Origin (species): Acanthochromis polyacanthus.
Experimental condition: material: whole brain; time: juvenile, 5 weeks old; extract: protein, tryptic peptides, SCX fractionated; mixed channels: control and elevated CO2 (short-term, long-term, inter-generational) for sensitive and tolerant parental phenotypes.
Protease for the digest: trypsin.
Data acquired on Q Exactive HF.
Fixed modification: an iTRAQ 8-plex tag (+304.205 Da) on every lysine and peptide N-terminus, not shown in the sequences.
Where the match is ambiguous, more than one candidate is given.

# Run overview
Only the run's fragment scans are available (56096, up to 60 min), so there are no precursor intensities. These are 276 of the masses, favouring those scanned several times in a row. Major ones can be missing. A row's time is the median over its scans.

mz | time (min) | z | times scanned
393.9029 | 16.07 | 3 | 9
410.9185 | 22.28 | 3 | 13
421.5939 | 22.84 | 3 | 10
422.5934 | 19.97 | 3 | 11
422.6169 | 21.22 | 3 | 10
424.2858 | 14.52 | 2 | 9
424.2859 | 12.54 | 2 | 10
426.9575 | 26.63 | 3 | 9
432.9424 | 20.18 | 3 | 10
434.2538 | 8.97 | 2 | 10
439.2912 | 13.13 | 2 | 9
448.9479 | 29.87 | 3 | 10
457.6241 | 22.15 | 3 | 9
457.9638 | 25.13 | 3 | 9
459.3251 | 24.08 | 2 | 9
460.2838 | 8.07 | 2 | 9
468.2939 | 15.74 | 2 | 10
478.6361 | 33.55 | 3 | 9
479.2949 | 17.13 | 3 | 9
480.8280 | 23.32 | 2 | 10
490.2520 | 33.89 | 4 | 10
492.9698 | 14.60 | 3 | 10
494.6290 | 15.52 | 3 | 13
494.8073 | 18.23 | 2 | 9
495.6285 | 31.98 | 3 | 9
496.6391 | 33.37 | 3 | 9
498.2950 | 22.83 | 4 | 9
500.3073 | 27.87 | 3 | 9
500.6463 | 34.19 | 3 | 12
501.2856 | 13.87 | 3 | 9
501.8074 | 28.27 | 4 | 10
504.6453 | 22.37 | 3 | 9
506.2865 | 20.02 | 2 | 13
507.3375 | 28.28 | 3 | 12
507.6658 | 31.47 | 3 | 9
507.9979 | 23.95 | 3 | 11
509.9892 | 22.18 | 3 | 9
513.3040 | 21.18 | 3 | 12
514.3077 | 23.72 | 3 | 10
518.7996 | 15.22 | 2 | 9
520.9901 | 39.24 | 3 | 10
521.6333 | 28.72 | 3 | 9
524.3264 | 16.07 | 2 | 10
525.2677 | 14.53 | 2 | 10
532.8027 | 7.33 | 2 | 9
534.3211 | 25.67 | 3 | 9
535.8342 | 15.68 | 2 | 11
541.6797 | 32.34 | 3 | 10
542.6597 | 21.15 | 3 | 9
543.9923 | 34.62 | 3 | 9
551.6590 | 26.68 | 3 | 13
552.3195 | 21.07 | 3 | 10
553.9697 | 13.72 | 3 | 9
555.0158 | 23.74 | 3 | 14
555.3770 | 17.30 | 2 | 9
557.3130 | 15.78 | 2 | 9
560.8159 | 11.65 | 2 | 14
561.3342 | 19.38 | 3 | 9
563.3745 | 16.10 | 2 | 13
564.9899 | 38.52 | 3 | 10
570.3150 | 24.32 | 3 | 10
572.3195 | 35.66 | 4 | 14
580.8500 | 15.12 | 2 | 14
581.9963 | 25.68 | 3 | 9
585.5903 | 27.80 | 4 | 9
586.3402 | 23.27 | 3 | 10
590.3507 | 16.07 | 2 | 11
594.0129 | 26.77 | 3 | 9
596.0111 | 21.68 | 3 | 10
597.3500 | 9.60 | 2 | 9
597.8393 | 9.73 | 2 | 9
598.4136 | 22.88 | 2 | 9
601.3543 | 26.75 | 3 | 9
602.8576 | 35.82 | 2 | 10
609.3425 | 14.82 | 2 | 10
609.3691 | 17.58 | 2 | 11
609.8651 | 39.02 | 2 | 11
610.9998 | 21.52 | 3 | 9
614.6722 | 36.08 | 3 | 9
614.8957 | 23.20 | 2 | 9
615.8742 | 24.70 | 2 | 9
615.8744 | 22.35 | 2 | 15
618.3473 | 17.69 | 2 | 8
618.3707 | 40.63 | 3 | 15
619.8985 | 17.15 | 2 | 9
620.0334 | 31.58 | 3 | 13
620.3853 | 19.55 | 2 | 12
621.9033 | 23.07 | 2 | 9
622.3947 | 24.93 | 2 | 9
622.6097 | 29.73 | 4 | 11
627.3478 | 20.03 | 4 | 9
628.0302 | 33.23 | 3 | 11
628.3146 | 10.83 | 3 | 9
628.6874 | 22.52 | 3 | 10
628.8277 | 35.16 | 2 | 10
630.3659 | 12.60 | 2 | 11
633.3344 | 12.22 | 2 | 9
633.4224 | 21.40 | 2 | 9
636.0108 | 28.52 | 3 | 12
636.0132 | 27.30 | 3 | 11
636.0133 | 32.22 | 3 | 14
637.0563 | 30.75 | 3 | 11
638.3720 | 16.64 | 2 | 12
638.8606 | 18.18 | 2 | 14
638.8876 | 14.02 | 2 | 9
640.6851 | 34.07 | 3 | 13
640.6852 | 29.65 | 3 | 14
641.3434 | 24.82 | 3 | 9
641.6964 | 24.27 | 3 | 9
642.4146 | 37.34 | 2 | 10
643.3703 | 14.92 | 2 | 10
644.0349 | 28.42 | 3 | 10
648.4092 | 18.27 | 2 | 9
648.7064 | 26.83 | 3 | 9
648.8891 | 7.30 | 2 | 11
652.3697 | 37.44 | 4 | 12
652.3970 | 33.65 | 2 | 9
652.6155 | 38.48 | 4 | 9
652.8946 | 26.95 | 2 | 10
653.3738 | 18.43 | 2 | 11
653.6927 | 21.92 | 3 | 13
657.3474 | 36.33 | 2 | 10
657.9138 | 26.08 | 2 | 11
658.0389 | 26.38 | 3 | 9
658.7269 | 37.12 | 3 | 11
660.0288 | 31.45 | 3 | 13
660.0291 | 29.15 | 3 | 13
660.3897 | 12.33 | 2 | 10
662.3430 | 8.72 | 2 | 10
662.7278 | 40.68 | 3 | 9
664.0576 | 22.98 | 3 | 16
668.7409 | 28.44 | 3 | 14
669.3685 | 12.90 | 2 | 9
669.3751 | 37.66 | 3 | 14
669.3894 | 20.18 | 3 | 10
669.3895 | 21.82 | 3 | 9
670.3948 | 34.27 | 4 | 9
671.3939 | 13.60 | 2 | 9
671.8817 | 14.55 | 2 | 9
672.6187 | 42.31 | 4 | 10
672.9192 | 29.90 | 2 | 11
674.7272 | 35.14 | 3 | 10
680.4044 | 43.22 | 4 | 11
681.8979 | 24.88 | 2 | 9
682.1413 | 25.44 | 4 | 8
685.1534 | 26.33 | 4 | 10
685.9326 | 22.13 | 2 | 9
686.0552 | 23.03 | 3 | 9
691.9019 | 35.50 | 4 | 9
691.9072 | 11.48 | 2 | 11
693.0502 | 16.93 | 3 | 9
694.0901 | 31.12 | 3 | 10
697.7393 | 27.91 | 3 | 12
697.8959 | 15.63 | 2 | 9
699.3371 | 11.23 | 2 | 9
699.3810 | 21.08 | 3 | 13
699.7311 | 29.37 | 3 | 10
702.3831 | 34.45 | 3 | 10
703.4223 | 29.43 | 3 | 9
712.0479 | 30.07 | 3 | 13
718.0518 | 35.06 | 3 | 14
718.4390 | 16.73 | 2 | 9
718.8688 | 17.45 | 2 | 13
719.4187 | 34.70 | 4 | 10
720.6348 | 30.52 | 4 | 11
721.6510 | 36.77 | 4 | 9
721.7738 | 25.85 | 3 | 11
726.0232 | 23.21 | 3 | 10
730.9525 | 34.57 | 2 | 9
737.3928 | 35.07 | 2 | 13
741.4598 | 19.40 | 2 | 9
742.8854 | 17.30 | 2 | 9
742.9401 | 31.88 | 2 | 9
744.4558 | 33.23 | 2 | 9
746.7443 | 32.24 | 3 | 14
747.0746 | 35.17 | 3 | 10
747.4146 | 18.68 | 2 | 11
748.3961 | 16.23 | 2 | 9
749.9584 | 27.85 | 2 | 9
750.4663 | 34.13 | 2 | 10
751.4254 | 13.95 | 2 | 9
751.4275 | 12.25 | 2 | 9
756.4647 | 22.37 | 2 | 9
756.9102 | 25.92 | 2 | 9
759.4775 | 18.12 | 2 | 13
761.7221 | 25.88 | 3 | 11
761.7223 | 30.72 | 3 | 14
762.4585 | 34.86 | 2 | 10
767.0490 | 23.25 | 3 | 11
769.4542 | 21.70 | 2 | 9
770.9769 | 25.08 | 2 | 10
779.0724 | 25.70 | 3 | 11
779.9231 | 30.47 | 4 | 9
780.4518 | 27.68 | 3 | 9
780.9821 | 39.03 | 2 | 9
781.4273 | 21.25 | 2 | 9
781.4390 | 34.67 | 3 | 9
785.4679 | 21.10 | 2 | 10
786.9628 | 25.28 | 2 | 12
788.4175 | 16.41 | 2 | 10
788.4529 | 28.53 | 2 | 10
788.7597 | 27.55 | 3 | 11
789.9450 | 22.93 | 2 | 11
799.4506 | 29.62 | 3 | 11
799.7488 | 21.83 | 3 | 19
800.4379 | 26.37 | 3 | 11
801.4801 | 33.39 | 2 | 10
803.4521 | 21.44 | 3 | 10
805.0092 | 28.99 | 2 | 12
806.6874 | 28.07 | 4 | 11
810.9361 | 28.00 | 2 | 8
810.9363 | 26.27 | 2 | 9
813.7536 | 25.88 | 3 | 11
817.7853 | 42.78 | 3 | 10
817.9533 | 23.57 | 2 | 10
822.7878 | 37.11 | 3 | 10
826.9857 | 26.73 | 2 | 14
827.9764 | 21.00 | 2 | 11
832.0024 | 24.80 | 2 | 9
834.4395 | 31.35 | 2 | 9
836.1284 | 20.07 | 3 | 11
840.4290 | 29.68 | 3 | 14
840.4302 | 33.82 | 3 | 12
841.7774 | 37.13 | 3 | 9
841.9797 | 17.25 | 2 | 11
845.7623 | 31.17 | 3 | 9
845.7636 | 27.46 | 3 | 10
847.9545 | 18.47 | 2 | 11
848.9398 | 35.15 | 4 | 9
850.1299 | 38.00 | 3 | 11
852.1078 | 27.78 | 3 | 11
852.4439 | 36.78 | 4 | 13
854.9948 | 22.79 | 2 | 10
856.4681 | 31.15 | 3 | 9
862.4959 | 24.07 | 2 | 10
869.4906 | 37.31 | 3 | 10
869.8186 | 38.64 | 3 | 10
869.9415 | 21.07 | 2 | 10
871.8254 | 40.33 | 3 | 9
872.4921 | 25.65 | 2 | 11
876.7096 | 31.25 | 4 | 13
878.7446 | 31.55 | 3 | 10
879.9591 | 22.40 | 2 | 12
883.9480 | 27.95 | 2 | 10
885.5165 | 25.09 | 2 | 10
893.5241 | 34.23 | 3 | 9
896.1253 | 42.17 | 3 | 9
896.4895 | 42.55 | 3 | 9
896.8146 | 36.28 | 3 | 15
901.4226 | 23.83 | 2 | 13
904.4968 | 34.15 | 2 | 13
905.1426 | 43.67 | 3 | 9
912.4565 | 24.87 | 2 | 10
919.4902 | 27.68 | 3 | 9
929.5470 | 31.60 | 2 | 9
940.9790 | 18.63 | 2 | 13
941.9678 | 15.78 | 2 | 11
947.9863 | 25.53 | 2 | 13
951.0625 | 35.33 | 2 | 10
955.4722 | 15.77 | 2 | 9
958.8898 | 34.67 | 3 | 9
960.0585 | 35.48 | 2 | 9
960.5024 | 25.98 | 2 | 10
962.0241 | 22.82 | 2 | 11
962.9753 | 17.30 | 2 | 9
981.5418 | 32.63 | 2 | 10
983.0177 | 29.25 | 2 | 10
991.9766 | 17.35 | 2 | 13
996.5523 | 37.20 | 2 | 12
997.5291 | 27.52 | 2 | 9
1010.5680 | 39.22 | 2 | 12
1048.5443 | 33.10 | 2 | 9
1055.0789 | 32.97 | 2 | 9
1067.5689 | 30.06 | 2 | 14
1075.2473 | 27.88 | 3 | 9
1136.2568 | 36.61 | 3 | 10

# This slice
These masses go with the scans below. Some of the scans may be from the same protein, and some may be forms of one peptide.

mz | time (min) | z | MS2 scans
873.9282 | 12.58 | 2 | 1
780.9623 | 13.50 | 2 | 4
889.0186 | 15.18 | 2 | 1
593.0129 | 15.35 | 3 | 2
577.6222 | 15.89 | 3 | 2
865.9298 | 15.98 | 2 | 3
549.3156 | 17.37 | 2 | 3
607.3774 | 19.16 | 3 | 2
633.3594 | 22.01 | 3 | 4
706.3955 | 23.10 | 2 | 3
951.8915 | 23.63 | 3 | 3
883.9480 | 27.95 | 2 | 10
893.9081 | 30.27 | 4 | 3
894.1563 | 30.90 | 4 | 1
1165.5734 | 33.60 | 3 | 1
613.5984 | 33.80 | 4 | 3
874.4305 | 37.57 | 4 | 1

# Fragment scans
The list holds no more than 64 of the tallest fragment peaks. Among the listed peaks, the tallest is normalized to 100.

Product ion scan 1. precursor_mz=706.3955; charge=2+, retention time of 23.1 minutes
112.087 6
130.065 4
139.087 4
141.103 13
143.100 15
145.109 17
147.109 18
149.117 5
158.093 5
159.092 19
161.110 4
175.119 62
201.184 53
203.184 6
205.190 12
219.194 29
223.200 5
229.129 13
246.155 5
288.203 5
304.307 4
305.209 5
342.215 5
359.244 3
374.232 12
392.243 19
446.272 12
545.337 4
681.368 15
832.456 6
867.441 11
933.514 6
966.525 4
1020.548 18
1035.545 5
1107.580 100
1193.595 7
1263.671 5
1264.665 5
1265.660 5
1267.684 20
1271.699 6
Proposed peptides: {"SSTTWVSLAR": "firm"}
Source protein: a variant or close relative of Sodium/potassium-transporting ATPase subunit alpha (A0A3Q1G984)
Ion assignments:
175.119  y1
246.155  y2
359.244  y3
446.272  y4
545.337  y5
832.456  y7
933.514  y8
1020.548  y9
392.243  b1
681.368  b4
867.441  b5
966.525  b6
158.093  y1-NH3
229.129  y2-NH3
342.215  y3-NH3
1035.545  b7-H2O
112.087  Imm-R-NH3
159.092  Imm-W
305.209  tag ion

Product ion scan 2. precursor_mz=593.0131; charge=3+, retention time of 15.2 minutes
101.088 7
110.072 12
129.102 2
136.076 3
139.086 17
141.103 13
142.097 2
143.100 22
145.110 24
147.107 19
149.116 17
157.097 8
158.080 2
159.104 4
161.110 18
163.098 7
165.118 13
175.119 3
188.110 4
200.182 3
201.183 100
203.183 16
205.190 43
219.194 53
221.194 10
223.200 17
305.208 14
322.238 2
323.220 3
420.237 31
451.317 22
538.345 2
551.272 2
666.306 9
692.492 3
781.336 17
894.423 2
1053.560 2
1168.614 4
Proposed peptides: {"DMDDLKK": "firm"}
Source protein: Sodium/potassium-transporting ATPase subunit alpha (A0A3Q1G984)
Ion assignments:
451.317  y1
420.237  b1
551.272  b2
666.306  b3
781.336  b4
894.423  b5

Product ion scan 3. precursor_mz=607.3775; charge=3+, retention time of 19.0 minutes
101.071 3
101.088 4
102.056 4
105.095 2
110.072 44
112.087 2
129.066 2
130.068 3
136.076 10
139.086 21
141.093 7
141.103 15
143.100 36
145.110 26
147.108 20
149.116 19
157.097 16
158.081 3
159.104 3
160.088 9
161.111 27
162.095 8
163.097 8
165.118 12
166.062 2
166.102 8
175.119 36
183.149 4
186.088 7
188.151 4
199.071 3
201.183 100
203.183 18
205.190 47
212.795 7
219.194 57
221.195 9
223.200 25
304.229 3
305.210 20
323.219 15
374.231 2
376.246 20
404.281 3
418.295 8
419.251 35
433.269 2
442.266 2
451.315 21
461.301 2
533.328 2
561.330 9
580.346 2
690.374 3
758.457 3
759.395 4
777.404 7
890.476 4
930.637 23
Proposed peptides: {"AGQESLPILKR": "good"}
Source protein: a variant or close relative of Sodium/potassium-transporting ATPase subunit alpha (A0A3Q1G984)
Ion assignments:
175.119  y1
930.637  y5
376.246  b1
433.269  b2
561.330  b3
690.374  b4
777.404  b5
890.476  b6
759.395  b5-H2O
533.328  a3
101.071  Imm-Q
102.056  Imm-E
112.087  Imm-R-NH3
305.210  tag ion

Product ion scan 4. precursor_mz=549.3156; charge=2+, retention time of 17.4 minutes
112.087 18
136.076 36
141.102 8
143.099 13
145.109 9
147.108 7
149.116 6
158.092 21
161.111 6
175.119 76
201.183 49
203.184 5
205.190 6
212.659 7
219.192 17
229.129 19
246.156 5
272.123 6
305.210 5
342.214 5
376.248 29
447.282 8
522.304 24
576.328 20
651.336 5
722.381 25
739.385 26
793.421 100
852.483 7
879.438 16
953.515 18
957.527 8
Proposed peptides: {"AAEYLAR": "firm"}
Source protein: a variant or close relative of Sodium/potassium-transporting ATPase subunit alpha (A0A3Q1G984)
Ion assignments:
175.119  y1
246.156  y2
522.304  y4
651.336  y5
722.381  y6
376.248  b1
447.282  b2
576.328  b3
739.385  b4
852.483  b5
158.092  y1-NH3
229.129  y2-NH3
342.214  y3-NH3
112.087  Imm-R-NH3
136.076  Imm-Y
305.210  tag ion

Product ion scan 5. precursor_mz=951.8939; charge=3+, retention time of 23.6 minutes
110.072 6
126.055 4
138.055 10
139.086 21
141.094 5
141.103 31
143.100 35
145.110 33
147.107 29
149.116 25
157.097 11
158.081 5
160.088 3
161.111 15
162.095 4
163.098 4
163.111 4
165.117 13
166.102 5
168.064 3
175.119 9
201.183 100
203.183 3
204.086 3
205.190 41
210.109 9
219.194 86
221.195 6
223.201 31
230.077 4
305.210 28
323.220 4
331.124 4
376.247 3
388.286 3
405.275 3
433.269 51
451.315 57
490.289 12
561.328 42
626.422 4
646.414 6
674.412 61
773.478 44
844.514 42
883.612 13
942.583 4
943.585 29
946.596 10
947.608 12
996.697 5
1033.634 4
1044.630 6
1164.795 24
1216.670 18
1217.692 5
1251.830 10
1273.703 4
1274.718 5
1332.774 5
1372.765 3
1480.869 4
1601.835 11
Proposed peptides: no confident match

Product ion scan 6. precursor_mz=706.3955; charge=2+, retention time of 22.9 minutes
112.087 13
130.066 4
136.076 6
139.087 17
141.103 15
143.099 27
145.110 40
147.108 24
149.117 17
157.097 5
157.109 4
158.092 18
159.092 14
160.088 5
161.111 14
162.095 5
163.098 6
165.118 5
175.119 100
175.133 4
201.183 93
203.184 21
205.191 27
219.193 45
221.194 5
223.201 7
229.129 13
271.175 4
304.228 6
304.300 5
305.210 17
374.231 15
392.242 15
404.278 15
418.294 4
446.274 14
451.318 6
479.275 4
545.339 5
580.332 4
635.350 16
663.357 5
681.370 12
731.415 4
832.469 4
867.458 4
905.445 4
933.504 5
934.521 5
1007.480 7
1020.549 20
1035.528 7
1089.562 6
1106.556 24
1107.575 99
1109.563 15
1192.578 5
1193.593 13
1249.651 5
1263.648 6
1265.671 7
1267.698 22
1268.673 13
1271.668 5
The same precursor as scan 1 and at about the same time. The peaks in common include that scan's b4, b5, y1, y4, y5, y7, y8 and y9.
Proposed peptides: {"SSTTWVSLAR": "firm"}
Source protein: a variant or close relative of Sodium/potassium-transporting ATPase subunit alpha (A0A3Q1G984)
Ion assignments:
175.119  y1
446.274  y4
545.339  y5
731.415  y6
832.469  y7
933.504  y8
1020.549  y9
392.242  b1
479.275  b2
580.332  b3
681.370  b4
867.458  b5
157.109  y1-H2O
158.092  y1-NH3
229.129  y2-NH3
663.357  b4-H2O
1035.528  b7-H2O
112.087  Imm-R-NH3
159.092  Imm-W
305.210  tag ion

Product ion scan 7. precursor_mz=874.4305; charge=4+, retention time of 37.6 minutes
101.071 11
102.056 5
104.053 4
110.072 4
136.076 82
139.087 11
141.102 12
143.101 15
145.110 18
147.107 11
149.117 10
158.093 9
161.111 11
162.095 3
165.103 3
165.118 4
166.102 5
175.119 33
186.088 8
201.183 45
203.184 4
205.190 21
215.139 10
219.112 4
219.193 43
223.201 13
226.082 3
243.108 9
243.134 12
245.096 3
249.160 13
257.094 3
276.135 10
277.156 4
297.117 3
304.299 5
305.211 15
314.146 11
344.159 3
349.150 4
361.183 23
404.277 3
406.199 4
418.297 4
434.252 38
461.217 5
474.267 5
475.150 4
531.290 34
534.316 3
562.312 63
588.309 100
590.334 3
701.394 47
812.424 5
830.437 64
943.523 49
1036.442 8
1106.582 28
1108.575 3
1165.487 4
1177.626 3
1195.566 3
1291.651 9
Proposed peptides: {"EQPM[+15.9949]DDEMKEAFQNAYLELGGLGER": "firm"}
Source protein: a variant or close relative of Sodium/potassium-transporting ATPase subunit alpha (A0A3Q1G984)
Ion assignments:
175.119  y1
361.183  y3
474.267  y4
531.290  y5
588.309  y6
701.394  y7
830.437  y8
943.523  y9
1106.582  y10
1177.626  y11
1291.651  y12
434.252  b1
562.312  b2
1036.442  b6
1165.487  b7
158.093  y1-NH3
344.159  y3-NH3
812.424  y8-H2O
534.316  a2
186.088  internal NA
215.139  internal LE-CO
219.112  internal AF
243.108  internal QN
243.134  internal LE
245.096  internal PM[+15.9949]
249.160  internal YL-CO
276.135  internal FQ
277.156  internal YL
314.146  internal QNA
349.150  internal NAY
406.199  internal YLE
461.217  internal AFQN
475.150  internal PM[+15.9949]DD
101.071  Imm-Q
102.056  Imm-E
104.053  Imm-M
136.076  Imm-Y
305.211  tag ion

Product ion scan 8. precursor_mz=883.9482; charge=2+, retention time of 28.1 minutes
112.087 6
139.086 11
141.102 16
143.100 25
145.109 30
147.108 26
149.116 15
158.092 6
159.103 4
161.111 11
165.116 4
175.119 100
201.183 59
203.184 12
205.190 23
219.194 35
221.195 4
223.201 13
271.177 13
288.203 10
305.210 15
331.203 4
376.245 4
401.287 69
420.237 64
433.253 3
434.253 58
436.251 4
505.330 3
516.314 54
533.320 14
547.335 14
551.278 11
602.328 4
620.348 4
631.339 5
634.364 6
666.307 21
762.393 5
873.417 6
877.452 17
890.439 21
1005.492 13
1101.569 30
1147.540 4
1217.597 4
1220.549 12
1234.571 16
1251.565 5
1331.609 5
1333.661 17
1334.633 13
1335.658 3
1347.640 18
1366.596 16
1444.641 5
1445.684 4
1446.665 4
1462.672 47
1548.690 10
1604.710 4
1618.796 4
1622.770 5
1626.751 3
Proposed peptides: {"DLSQEQMDDILR": "good"}
Source protein: a variant or close relative of Sodium/potassium-transporting ATPase subunit alpha (A0A3Q1G984)
Ion assignments:
175.119  y1
288.203  y2
401.287  y3
516.314  y4
631.339  y5
762.393  y6
890.439  y7
1147.540  y9
1234.571  y10
1347.640  y11
420.237  b1
533.320  b2
620.348  b3
877.452  b5
1251.565  b8
1366.596  b9
158.092  y1-NH3
271.177  y2-NH3
873.417  y7-NH3
1462.672  b10-NH3
505.330  a2
112.087  Imm-R-NH3
305.210  tag ion

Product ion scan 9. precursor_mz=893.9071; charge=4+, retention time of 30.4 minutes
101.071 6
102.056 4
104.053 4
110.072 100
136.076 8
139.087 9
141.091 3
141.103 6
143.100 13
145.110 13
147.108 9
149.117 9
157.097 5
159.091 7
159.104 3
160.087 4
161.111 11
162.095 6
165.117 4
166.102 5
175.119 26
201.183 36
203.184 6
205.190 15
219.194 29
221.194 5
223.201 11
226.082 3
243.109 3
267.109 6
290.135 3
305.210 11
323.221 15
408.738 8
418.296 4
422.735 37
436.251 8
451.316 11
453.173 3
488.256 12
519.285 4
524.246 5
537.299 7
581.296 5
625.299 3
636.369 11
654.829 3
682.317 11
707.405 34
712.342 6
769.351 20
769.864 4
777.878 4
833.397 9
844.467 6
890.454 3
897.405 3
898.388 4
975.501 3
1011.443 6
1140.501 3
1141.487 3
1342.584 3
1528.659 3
Proposed peptides: {"MTVAHMWFDNQIHEADTTENQSGTSFDR": "firm"}
Source protein: a variant or close relative of Sodium/potassium-transporting ATPase subunit alpha (A0A3Q1G984)
Ion assignments:
175.119  y1
524.246  y4
625.299  y5
682.317  y6
769.351  y7
897.405  y8
1011.443  y9
1140.501  y10
1342.584  y12
1528.659  y14
436.251  b1
537.299  b2
636.369  b3
707.405  b4
844.467  b5
422.735  b5²⁺
975.501  b6
488.256  b6²⁺
581.296  b7²⁺
654.829  b8²⁺
712.342  b9²⁺
833.397  b11²⁺
519.285  b2-H2O
243.109  internal NQ
267.109  internal HE
453.173  internal HEAD
101.071  Imm-Q
102.056  Imm-E
104.053  Imm-M
110.072  Imm-H
159.091  Imm-W
305.210  tag ion

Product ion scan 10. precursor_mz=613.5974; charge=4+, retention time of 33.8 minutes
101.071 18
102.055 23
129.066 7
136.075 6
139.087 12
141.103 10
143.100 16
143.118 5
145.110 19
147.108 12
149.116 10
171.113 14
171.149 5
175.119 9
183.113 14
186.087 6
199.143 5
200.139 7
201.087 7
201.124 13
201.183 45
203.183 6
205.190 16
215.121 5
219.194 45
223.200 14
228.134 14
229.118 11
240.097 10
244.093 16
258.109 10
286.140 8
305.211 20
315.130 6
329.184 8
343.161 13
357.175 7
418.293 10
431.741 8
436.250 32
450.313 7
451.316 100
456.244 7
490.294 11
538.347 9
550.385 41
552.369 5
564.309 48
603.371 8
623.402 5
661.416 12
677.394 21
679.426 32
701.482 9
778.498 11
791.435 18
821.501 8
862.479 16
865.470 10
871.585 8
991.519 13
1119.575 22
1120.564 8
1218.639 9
Proposed peptides: {"MQINAEQVVAGDLVEVK": "firm"}
Source protein: a variant or close relative of Sodium/potassium-transporting ATPase subunit alpha (A0A3Q1G984)
Ion assignments:
451.316  y1
550.385  y2
679.426  y3
778.498  y4
436.250  b1
564.309  b2
677.394  b3
791.435  b4
862.479  b5
991.519  b6
1119.575  b7
1218.639  b8
661.416  y3-H2O
228.134  internal VAG
244.093  internal AGD
286.140  internal GDL
315.130  internal NAE
343.161  internal VAGD
357.175  internal EQV
456.244  internal EQVV
101.071  Imm-Q
102.055  Imm-E
305.211  tag ion

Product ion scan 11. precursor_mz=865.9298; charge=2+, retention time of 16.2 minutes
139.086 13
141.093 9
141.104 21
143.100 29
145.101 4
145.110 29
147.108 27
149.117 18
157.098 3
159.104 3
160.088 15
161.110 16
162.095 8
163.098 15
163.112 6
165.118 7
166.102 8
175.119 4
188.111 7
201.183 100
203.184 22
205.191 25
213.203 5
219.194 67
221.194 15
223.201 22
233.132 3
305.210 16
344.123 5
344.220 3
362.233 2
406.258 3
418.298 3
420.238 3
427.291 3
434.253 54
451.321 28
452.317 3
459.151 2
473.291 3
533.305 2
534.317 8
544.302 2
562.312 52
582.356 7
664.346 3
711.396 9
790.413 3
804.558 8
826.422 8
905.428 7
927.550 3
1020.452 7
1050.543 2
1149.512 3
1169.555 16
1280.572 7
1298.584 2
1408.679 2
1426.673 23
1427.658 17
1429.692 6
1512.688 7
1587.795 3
Proposed peptides: {"EQPMDDEMK": "firm"}
Source protein: a variant or close relative of Sodium/potassium-transporting ATPase subunit alpha (A0A3Q1G984)
Ion assignments:
451.321  y1
582.356  y2
711.396  y3
826.422  y4
1169.555  y7
434.253  b1
562.312  b2
790.413  b4
905.428  b5
1020.452  b6
1149.512  b7
1280.572  y8-NH3
544.302  b2-H2O
406.258  a1
534.317  a2
344.123  internal PMD
459.151  internal PMDD
305.210  tag ion

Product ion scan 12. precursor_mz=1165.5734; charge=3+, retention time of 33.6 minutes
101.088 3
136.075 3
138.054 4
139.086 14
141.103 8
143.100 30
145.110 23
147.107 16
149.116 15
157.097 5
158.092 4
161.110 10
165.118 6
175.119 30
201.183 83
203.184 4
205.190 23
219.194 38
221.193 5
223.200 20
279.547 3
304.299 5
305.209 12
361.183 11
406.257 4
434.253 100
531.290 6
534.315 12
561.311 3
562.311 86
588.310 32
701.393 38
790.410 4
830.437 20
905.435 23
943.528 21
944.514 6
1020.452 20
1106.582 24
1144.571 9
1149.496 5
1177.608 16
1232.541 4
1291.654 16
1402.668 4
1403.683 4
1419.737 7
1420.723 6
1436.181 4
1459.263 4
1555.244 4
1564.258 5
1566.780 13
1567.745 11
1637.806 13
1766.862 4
The same neutral mass as scan 7, at another charge, but 4 min earlier. A modification may sit on another residue here, which would move the fragments between the two sites. The peaks in common include that scan's y5, y6, y7, y8, y9, y10, y11 and y12.
Proposed peptides: {"EQPMDDEM[+15.9949]KEAFQNAYLELGGLGER": "firm"}
Source protein: a variant or close relative of Sodium/potassium-transporting ATPase subunit alpha (A0A3Q1G984)
Ion assignments:
175.119  y1
361.183  y3
531.290  y5
588.310  y6
701.393  y7
830.437  y8
943.528  y9
1106.582  y10
1177.608  y11
1291.654  y12
1419.737  y13
1566.780  y14
1637.806  y15
1766.862  y16
434.253  b1
562.311  b2
790.410  b4
905.435  b5
1020.452  b6
1149.496  b7
1567.745  b22²⁺
158.092  y1-NH3
1402.668  y13-NH3
1232.541  b8-CH4SO
406.257  a1
534.315  a2
136.075  Imm-Y
305.209  tag ion
1403.683  y13-NH3+i

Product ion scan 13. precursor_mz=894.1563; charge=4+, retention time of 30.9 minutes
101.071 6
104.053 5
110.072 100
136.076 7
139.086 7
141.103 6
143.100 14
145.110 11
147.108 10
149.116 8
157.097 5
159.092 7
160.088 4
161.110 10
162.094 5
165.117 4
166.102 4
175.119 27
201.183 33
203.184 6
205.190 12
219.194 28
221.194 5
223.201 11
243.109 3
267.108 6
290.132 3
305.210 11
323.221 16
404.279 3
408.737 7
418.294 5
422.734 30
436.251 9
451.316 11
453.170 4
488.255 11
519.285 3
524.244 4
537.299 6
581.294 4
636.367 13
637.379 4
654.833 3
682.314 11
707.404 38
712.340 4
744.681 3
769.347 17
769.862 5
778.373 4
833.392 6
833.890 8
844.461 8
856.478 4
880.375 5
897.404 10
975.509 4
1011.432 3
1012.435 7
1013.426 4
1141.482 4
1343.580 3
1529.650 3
Compared with scan 9, this peptide measures about 1.00 Da heavier. The peaks in common include that scan's b8²⁺, b9²⁺, b11²⁺, y1, y4, y6, y7 and y8. Moved by the same mass: scan 9's y9 to 1012.435, y10 to 1141.482, y12 to 1343.580.
Proposed peptides: {"MTVAHMWFDNQIHEADTTEN[+0.9840]QSGTSFDR": "good"}
Source protein: a variant or close relative of Sodium/potassium-transporting ATPase subunit alpha (A0A3Q1G984)
Ion assignments:
175.119  y1
524.244  y4
682.314  y6
769.347  y7
897.404  y8
1012.435  y9
1141.482  y10
1343.580  y12
436.251  b1
537.299  b2
636.367  b3
707.404  b4
844.461  b5
422.734  b5²⁺
975.509  b6
488.255  b6²⁺
581.294  b7²⁺
654.833  b8²⁺
712.340  b9²⁺
833.392  b11²⁺
880.375  y8-NH3
519.285  b2-H2O
243.109  internal NQ
267.108  internal HE
453.170  internal HEAD
101.071  Imm-Q
104.053  Imm-M
110.072  Imm-H
159.092  Imm-W
305.210  tag ion
833.890  b11²⁺+i

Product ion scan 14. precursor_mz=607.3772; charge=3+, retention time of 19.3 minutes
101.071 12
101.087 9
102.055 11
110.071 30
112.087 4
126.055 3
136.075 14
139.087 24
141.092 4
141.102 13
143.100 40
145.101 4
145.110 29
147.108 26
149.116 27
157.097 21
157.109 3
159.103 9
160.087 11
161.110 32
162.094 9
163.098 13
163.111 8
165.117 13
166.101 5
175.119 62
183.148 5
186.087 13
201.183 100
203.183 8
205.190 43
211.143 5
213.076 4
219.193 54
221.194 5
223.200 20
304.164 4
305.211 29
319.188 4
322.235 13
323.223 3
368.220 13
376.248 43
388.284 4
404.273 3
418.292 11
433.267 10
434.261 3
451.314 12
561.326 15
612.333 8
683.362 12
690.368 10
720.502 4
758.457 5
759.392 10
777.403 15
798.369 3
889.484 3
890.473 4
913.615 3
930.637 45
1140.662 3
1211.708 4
Same precursor as scan 3 and at about the same time. The peaks in common include scan 3's b1, b2, b3, b4, b5, b6, y1 and y5.
Proposed peptides: {"AGQESLPILKR": "firm"}
Source protein: a variant or close relative of Sodium/potassium-transporting ATPase subunit alpha (A0A3Q1G984)
Ion assignments:
175.119  y1
720.502  y3
930.637  y5
376.248  b1
433.267  b2
561.326  b3
690.368  b4
777.403  b5
890.473  b6
157.109  y1-H2O
913.615  y5-NH3
759.392  b5-H2O
101.071  Imm-Q
102.055  Imm-E
112.087  Imm-R-NH3
305.211  tag ion

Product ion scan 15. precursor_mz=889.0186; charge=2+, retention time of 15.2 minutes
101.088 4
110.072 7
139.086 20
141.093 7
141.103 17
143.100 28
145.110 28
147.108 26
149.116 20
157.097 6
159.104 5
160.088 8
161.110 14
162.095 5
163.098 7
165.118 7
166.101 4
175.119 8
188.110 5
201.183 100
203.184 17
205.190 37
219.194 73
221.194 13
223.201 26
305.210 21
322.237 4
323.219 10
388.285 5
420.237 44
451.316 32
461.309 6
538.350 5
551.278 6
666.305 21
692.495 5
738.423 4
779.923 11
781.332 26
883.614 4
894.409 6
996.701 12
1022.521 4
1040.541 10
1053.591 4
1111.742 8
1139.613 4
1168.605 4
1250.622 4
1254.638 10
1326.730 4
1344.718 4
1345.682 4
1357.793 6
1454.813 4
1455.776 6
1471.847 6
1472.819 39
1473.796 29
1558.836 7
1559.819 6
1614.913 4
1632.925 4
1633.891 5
The same neutral mass as scan 2, in a different charge state and at about the same time. Shared peaks include that scan's b1, b2, b3, b4, b5 and y1.
Proposed peptides: {"DMDDLKK": "firm"}
Source protein: Sodium/potassium-transporting ATPase subunit alpha (A0A3Q1G984)
Ion assignments:
451.316  y1
883.614  y2
996.701  y3
1357.793  y6
420.237  b1
551.278  b2
666.305  b3
781.332  b4
894.409  b5
305.210  tag ion

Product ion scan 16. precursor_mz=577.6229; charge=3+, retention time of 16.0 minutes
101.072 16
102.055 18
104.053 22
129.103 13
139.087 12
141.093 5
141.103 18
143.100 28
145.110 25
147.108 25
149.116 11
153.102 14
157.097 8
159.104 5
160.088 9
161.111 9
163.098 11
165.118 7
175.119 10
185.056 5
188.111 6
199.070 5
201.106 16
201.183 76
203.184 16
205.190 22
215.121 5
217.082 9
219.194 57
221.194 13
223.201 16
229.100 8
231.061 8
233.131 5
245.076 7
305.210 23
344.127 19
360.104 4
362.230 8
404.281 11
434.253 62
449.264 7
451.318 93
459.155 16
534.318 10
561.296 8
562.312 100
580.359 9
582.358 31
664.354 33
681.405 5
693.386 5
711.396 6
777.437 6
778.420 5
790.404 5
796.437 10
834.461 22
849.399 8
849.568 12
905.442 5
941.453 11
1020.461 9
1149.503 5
Same neutral mass as scan 11, at another charge and at about the same time. Shared peaks include scan 11's b2, b4, b5, b6, b7, y1, y2 and y3.
Proposed peptides: {"EQPMDDEMK": "firm"}
Source protein: a variant or close relative of Sodium/potassium-transporting ATPase subunit alpha (A0A3Q1G984)
Ion assignments:
451.318  y1
582.358  y2
711.396  y3
941.453  y5
434.253  b1
562.312  b2
790.404  b4
905.442  b5
1020.461  b6
1149.503  b7
693.386  y3-H2O
534.318  a2
344.127  internal PMD
360.104  internal DDE
459.155  internal PMDD
101.072  Imm-Q
102.055  Imm-E
104.053  Imm-M
305.210  tag ion

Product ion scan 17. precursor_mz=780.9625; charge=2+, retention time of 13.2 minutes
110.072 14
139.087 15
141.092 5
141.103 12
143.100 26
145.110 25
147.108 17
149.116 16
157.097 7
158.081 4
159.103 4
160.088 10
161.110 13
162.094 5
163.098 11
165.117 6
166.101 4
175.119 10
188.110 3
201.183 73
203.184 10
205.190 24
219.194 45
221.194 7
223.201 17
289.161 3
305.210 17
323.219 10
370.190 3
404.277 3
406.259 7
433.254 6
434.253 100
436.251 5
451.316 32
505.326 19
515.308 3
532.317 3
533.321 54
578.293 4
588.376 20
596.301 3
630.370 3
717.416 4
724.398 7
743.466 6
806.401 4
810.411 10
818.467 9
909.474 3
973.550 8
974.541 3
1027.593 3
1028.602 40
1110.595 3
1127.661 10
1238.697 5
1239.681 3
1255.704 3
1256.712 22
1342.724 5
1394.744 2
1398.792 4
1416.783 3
Proposed peptides: {"EVPITEHK": "firm"}
Source protein: Sodium/potassium-transporting ATPase subunit alpha (A0A3Q1G984)
Ion assignments:
451.316  y1
588.376  y2
717.416  y3
818.467  y4
1028.602  y6
1127.661  y7
434.253  b1
533.321  b2
630.370  b3
743.466  b4
973.550  b6
1110.595  b7
515.308  b2-H2O
406.259  a1
505.326  a2
578.293  internal PITEH
110.072  Imm-H
305.210  tag ion

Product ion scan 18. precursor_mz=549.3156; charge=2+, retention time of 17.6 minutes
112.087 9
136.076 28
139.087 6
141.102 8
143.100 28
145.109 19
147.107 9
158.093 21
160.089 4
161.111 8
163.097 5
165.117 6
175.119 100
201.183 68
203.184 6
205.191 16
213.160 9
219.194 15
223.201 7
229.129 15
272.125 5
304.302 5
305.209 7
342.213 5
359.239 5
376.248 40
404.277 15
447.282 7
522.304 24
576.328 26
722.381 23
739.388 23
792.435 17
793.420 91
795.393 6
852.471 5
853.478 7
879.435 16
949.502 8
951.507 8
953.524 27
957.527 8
Same precursor as scan 4 and at about the same time. Recurring here: scan 4's b1, b2, b3, b4, b5, y1, y4 and y6.
Proposed peptides: {"AAEYLAR": "firm"}
Source protein: a variant or close relative of Sodium/potassium-transporting ATPase subunit alpha (A0A3Q1G984)
Ion assignments:
175.119  y1
359.239  y3
522.304  y4
722.381  y6
376.248  b1
447.282  b2
576.328  b3
739.388  b4
852.471  b5
158.093  y1-NH3
229.129  y2-NH3
342.213  y3-NH3
112.087  Imm-R-NH3
136.076  Imm-Y
305.209  tag ion

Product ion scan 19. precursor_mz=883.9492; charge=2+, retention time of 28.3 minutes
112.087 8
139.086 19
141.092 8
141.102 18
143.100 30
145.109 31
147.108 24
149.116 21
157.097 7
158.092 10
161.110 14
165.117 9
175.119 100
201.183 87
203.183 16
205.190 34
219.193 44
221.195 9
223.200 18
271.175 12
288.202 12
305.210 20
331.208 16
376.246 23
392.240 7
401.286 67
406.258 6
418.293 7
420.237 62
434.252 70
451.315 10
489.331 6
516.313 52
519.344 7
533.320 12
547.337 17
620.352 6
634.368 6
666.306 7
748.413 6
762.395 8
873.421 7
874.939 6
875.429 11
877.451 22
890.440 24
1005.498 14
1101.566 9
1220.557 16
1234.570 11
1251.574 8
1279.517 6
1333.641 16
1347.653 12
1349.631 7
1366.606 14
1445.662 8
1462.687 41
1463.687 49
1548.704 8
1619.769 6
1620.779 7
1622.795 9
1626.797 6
Same precursor as scan 8 and at about the same time. Shared peaks include that scan's b9, y1, y2, y3, y4, y7, y10 and y11.
Proposed peptides: {"DLSQEQMDDILR": "fair", "ELSQDQMDDILR": "speculative"}
Source protein: a variant or close relative of Sodium/potassium-transporting ATPase subunit alpha (A0A3Q1G984), if the peptide is right
Ion assignments for the leading candidate:
175.119  y1
288.202  y2
401.286  y3
516.313  y4
890.440  y7
1234.570  y10
1347.653  y11
420.237  b1
533.320  b2
620.352  b3
748.413  b4
877.451  b5
1005.498  b6
1251.574  b8
1366.606  b9
158.092  y1-NH3
271.175  y2-NH3
873.421  y7-NH3
392.240  a1
874.939  p-H2O²⁺
875.429  p-NH3²⁺
112.087  Imm-R-NH3
305.210  tag ion

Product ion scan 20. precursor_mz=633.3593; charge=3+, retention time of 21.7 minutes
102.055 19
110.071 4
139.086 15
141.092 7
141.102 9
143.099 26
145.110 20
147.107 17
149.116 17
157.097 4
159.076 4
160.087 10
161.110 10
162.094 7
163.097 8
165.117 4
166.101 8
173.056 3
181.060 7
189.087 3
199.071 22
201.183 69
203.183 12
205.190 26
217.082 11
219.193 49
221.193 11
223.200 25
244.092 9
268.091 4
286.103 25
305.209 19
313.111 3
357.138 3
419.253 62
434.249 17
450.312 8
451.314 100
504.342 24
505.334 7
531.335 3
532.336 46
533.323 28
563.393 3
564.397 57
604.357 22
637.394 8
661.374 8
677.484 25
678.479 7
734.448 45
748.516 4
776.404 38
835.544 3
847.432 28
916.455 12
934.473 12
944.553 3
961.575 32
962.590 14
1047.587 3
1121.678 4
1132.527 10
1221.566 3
Proposed peptides: {"EVAGDASESALLK": "firm"}
Source protein: a variant or close relative of Sodium/potassium-transporting ATPase subunit alpha (A0A3Q1G984)
Ion assignments:
451.314  y1
564.397  y2
677.484  y3
748.516  y4
835.544  y5
434.249  b1
533.323  b2
604.357  b3
661.374  b4
776.404  b5
847.432  b6
934.473  b7
1221.566  b10
916.455  b7-H2O
1132.527  b9-H2O
505.334  a2
244.092  internal AGD
102.055  Imm-E
305.209  tag ion

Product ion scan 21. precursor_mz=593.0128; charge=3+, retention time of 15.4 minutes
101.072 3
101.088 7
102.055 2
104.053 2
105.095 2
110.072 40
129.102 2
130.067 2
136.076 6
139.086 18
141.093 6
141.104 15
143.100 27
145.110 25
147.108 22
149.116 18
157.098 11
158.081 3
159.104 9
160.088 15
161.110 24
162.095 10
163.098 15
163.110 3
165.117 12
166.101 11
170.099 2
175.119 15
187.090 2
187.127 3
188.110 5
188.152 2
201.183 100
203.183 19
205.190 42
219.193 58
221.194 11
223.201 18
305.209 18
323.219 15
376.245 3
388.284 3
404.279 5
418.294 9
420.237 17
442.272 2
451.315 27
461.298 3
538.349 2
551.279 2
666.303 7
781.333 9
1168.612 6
Same precursor as scan 2 and at about the same time. The peaks in common include that scan's b1, b2, b3, b4 and y1.
Proposed peptides: {"DMDDLKK": "good"}
Source protein: Sodium/potassium-transporting ATPase subunit alpha (A0A3Q1G984)
Ion assignments:
451.315  y1
420.237  b1
551.279  b2
666.303  b3
781.333  b4
104.053  Imm-M
305.209  tag ion

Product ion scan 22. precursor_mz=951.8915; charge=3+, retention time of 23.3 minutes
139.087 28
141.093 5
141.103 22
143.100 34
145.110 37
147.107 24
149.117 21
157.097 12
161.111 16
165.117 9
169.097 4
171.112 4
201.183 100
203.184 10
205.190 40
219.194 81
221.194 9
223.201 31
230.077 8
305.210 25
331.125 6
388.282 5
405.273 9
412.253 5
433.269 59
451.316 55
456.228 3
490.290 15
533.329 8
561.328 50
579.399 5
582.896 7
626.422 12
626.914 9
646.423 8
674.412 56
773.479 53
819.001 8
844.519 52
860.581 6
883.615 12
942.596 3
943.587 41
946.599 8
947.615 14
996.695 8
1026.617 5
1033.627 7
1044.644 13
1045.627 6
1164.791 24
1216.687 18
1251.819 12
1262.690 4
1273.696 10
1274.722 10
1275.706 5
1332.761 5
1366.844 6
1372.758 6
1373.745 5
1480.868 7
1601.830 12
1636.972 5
Proposed peptides: unassigned

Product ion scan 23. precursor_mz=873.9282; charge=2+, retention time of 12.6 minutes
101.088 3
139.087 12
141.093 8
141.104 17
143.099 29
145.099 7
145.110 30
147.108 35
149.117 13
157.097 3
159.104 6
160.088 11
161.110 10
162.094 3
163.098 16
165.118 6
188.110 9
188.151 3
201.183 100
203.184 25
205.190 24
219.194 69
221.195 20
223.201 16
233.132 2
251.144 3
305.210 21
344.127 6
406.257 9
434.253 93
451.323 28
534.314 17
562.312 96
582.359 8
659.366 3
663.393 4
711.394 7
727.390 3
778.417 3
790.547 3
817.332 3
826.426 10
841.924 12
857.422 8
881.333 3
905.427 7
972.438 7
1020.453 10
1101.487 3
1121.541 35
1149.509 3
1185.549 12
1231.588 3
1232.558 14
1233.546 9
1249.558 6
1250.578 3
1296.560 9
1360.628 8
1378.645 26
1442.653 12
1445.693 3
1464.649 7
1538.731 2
Relative to scan 16, this peptide measures about 15.99 Da heavier. Shared peaks include scan 16's b1, b2, y1, y2 and y3.
Proposed peptides: {"EQPM[+15.9949]DDEMK": "fair", "EQPMDDEM[+15.9949]K": "speculative"}
Source protein: a variant or close relative of Sodium/potassium-transporting ATPase subunit alpha (A0A3Q1G984)
Ion assignments for the leading candidate:
451.323  y1
582.359  y2
711.394  y3
826.426  y4
1185.549  y7
434.253  b1
562.312  b2
659.366  b3
1296.560  b8
1121.541  y7-CH4SO
406.257  a1
534.314  a2
841.924  p-CH4SO²⁺
305.210  tag ion

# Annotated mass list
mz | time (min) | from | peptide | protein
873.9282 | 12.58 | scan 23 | EQPM[+15.9949]DDEMK (site uncertain) | a variant or close relative of Sodium/potassium-transporting ATPase subunit alpha (A0A3Q1G984)
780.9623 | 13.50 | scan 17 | EVPITEHK | Sodium/potassium-transporting ATPase subunit alpha (A0A3Q1G984)
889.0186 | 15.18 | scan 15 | DMDDLKK | Sodium/potassium-transporting ATPase subunit alpha (A0A3Q1G984)
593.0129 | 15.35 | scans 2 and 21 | DMDDLKK | Sodium/potassium-transporting ATPase subunit alpha (A0A3Q1G984)
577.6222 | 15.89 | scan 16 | EQPMDDEMK | a variant or close relative of Sodium/potassium-transporting ATPase subunit alpha (A0A3Q1G984)
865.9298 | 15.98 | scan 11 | EQPMDDEMK | a variant or close relative of Sodium/potassium-transporting ATPase subunit alpha (A0A3Q1G984)
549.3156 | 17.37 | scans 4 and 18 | AAEYLAR | a variant or close relative of Sodium/potassium-transporting ATPase subunit alpha (A0A3Q1G984)
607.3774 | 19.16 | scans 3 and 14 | AGQESLPILKR | a variant or close relative of Sodium/potassium-transporting ATPase subunit alpha (A0A3Q1G984)
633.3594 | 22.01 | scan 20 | EVAGDASESALLK | a variant or close relative of Sodium/potassium-transporting ATPase subunit alpha (A0A3Q1G984)
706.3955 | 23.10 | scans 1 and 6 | SSTTWVSLAR | a variant or close relative of Sodium/potassium-transporting ATPase subunit alpha (A0A3Q1G984)
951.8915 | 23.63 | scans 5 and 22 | not assigned | -
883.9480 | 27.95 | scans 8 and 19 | DLSQEQMDDILR | a variant or close relative of Sodium/potassium-transporting ATPase subunit alpha (A0A3Q1G984)
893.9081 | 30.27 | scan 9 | MTVAHMWFDNQIHEADTTENQSGTSFDR | a variant or close relative of Sodium/potassium-transporting ATPase subunit alpha (A0A3Q1G984)
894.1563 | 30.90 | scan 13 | MTVAHMWFDNQIHEADTTEN[+0.9840]QSGTSFDR | a variant or close relative of Sodium/potassium-transporting ATPase subunit alpha (A0A3Q1G984)
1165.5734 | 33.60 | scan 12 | EQPMDDEM[+15.9949]KEAFQNAYLELGGLGER | a variant or close relative of Sodium/potassium-transporting ATPase subunit alpha (A0A3Q1G984)
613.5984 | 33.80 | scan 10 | MQINAEQVVAGDLVEVK | a variant or close relative of Sodium/potassium-transporting ATPase subunit alpha (A0A3Q1G984)
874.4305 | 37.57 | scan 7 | EQPM[+15.9949]DDEMKEAFQNAYLELGGLGER | a variant or close relative of Sodium/potassium-transporting ATPase subunit alpha (A0A3Q1G984)

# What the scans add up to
- Scans 1, 2, 3, 4, 6, 7, 8, 9, 10, 11, 12, 13, 14, 15, 16, 17, 18, 20, 21 and 23: 11 peptides of Sodium/potassium-transporting ATPase subunit alpha (A0A3Q1G984) or of its close relatives. Scan 19 may belong here too.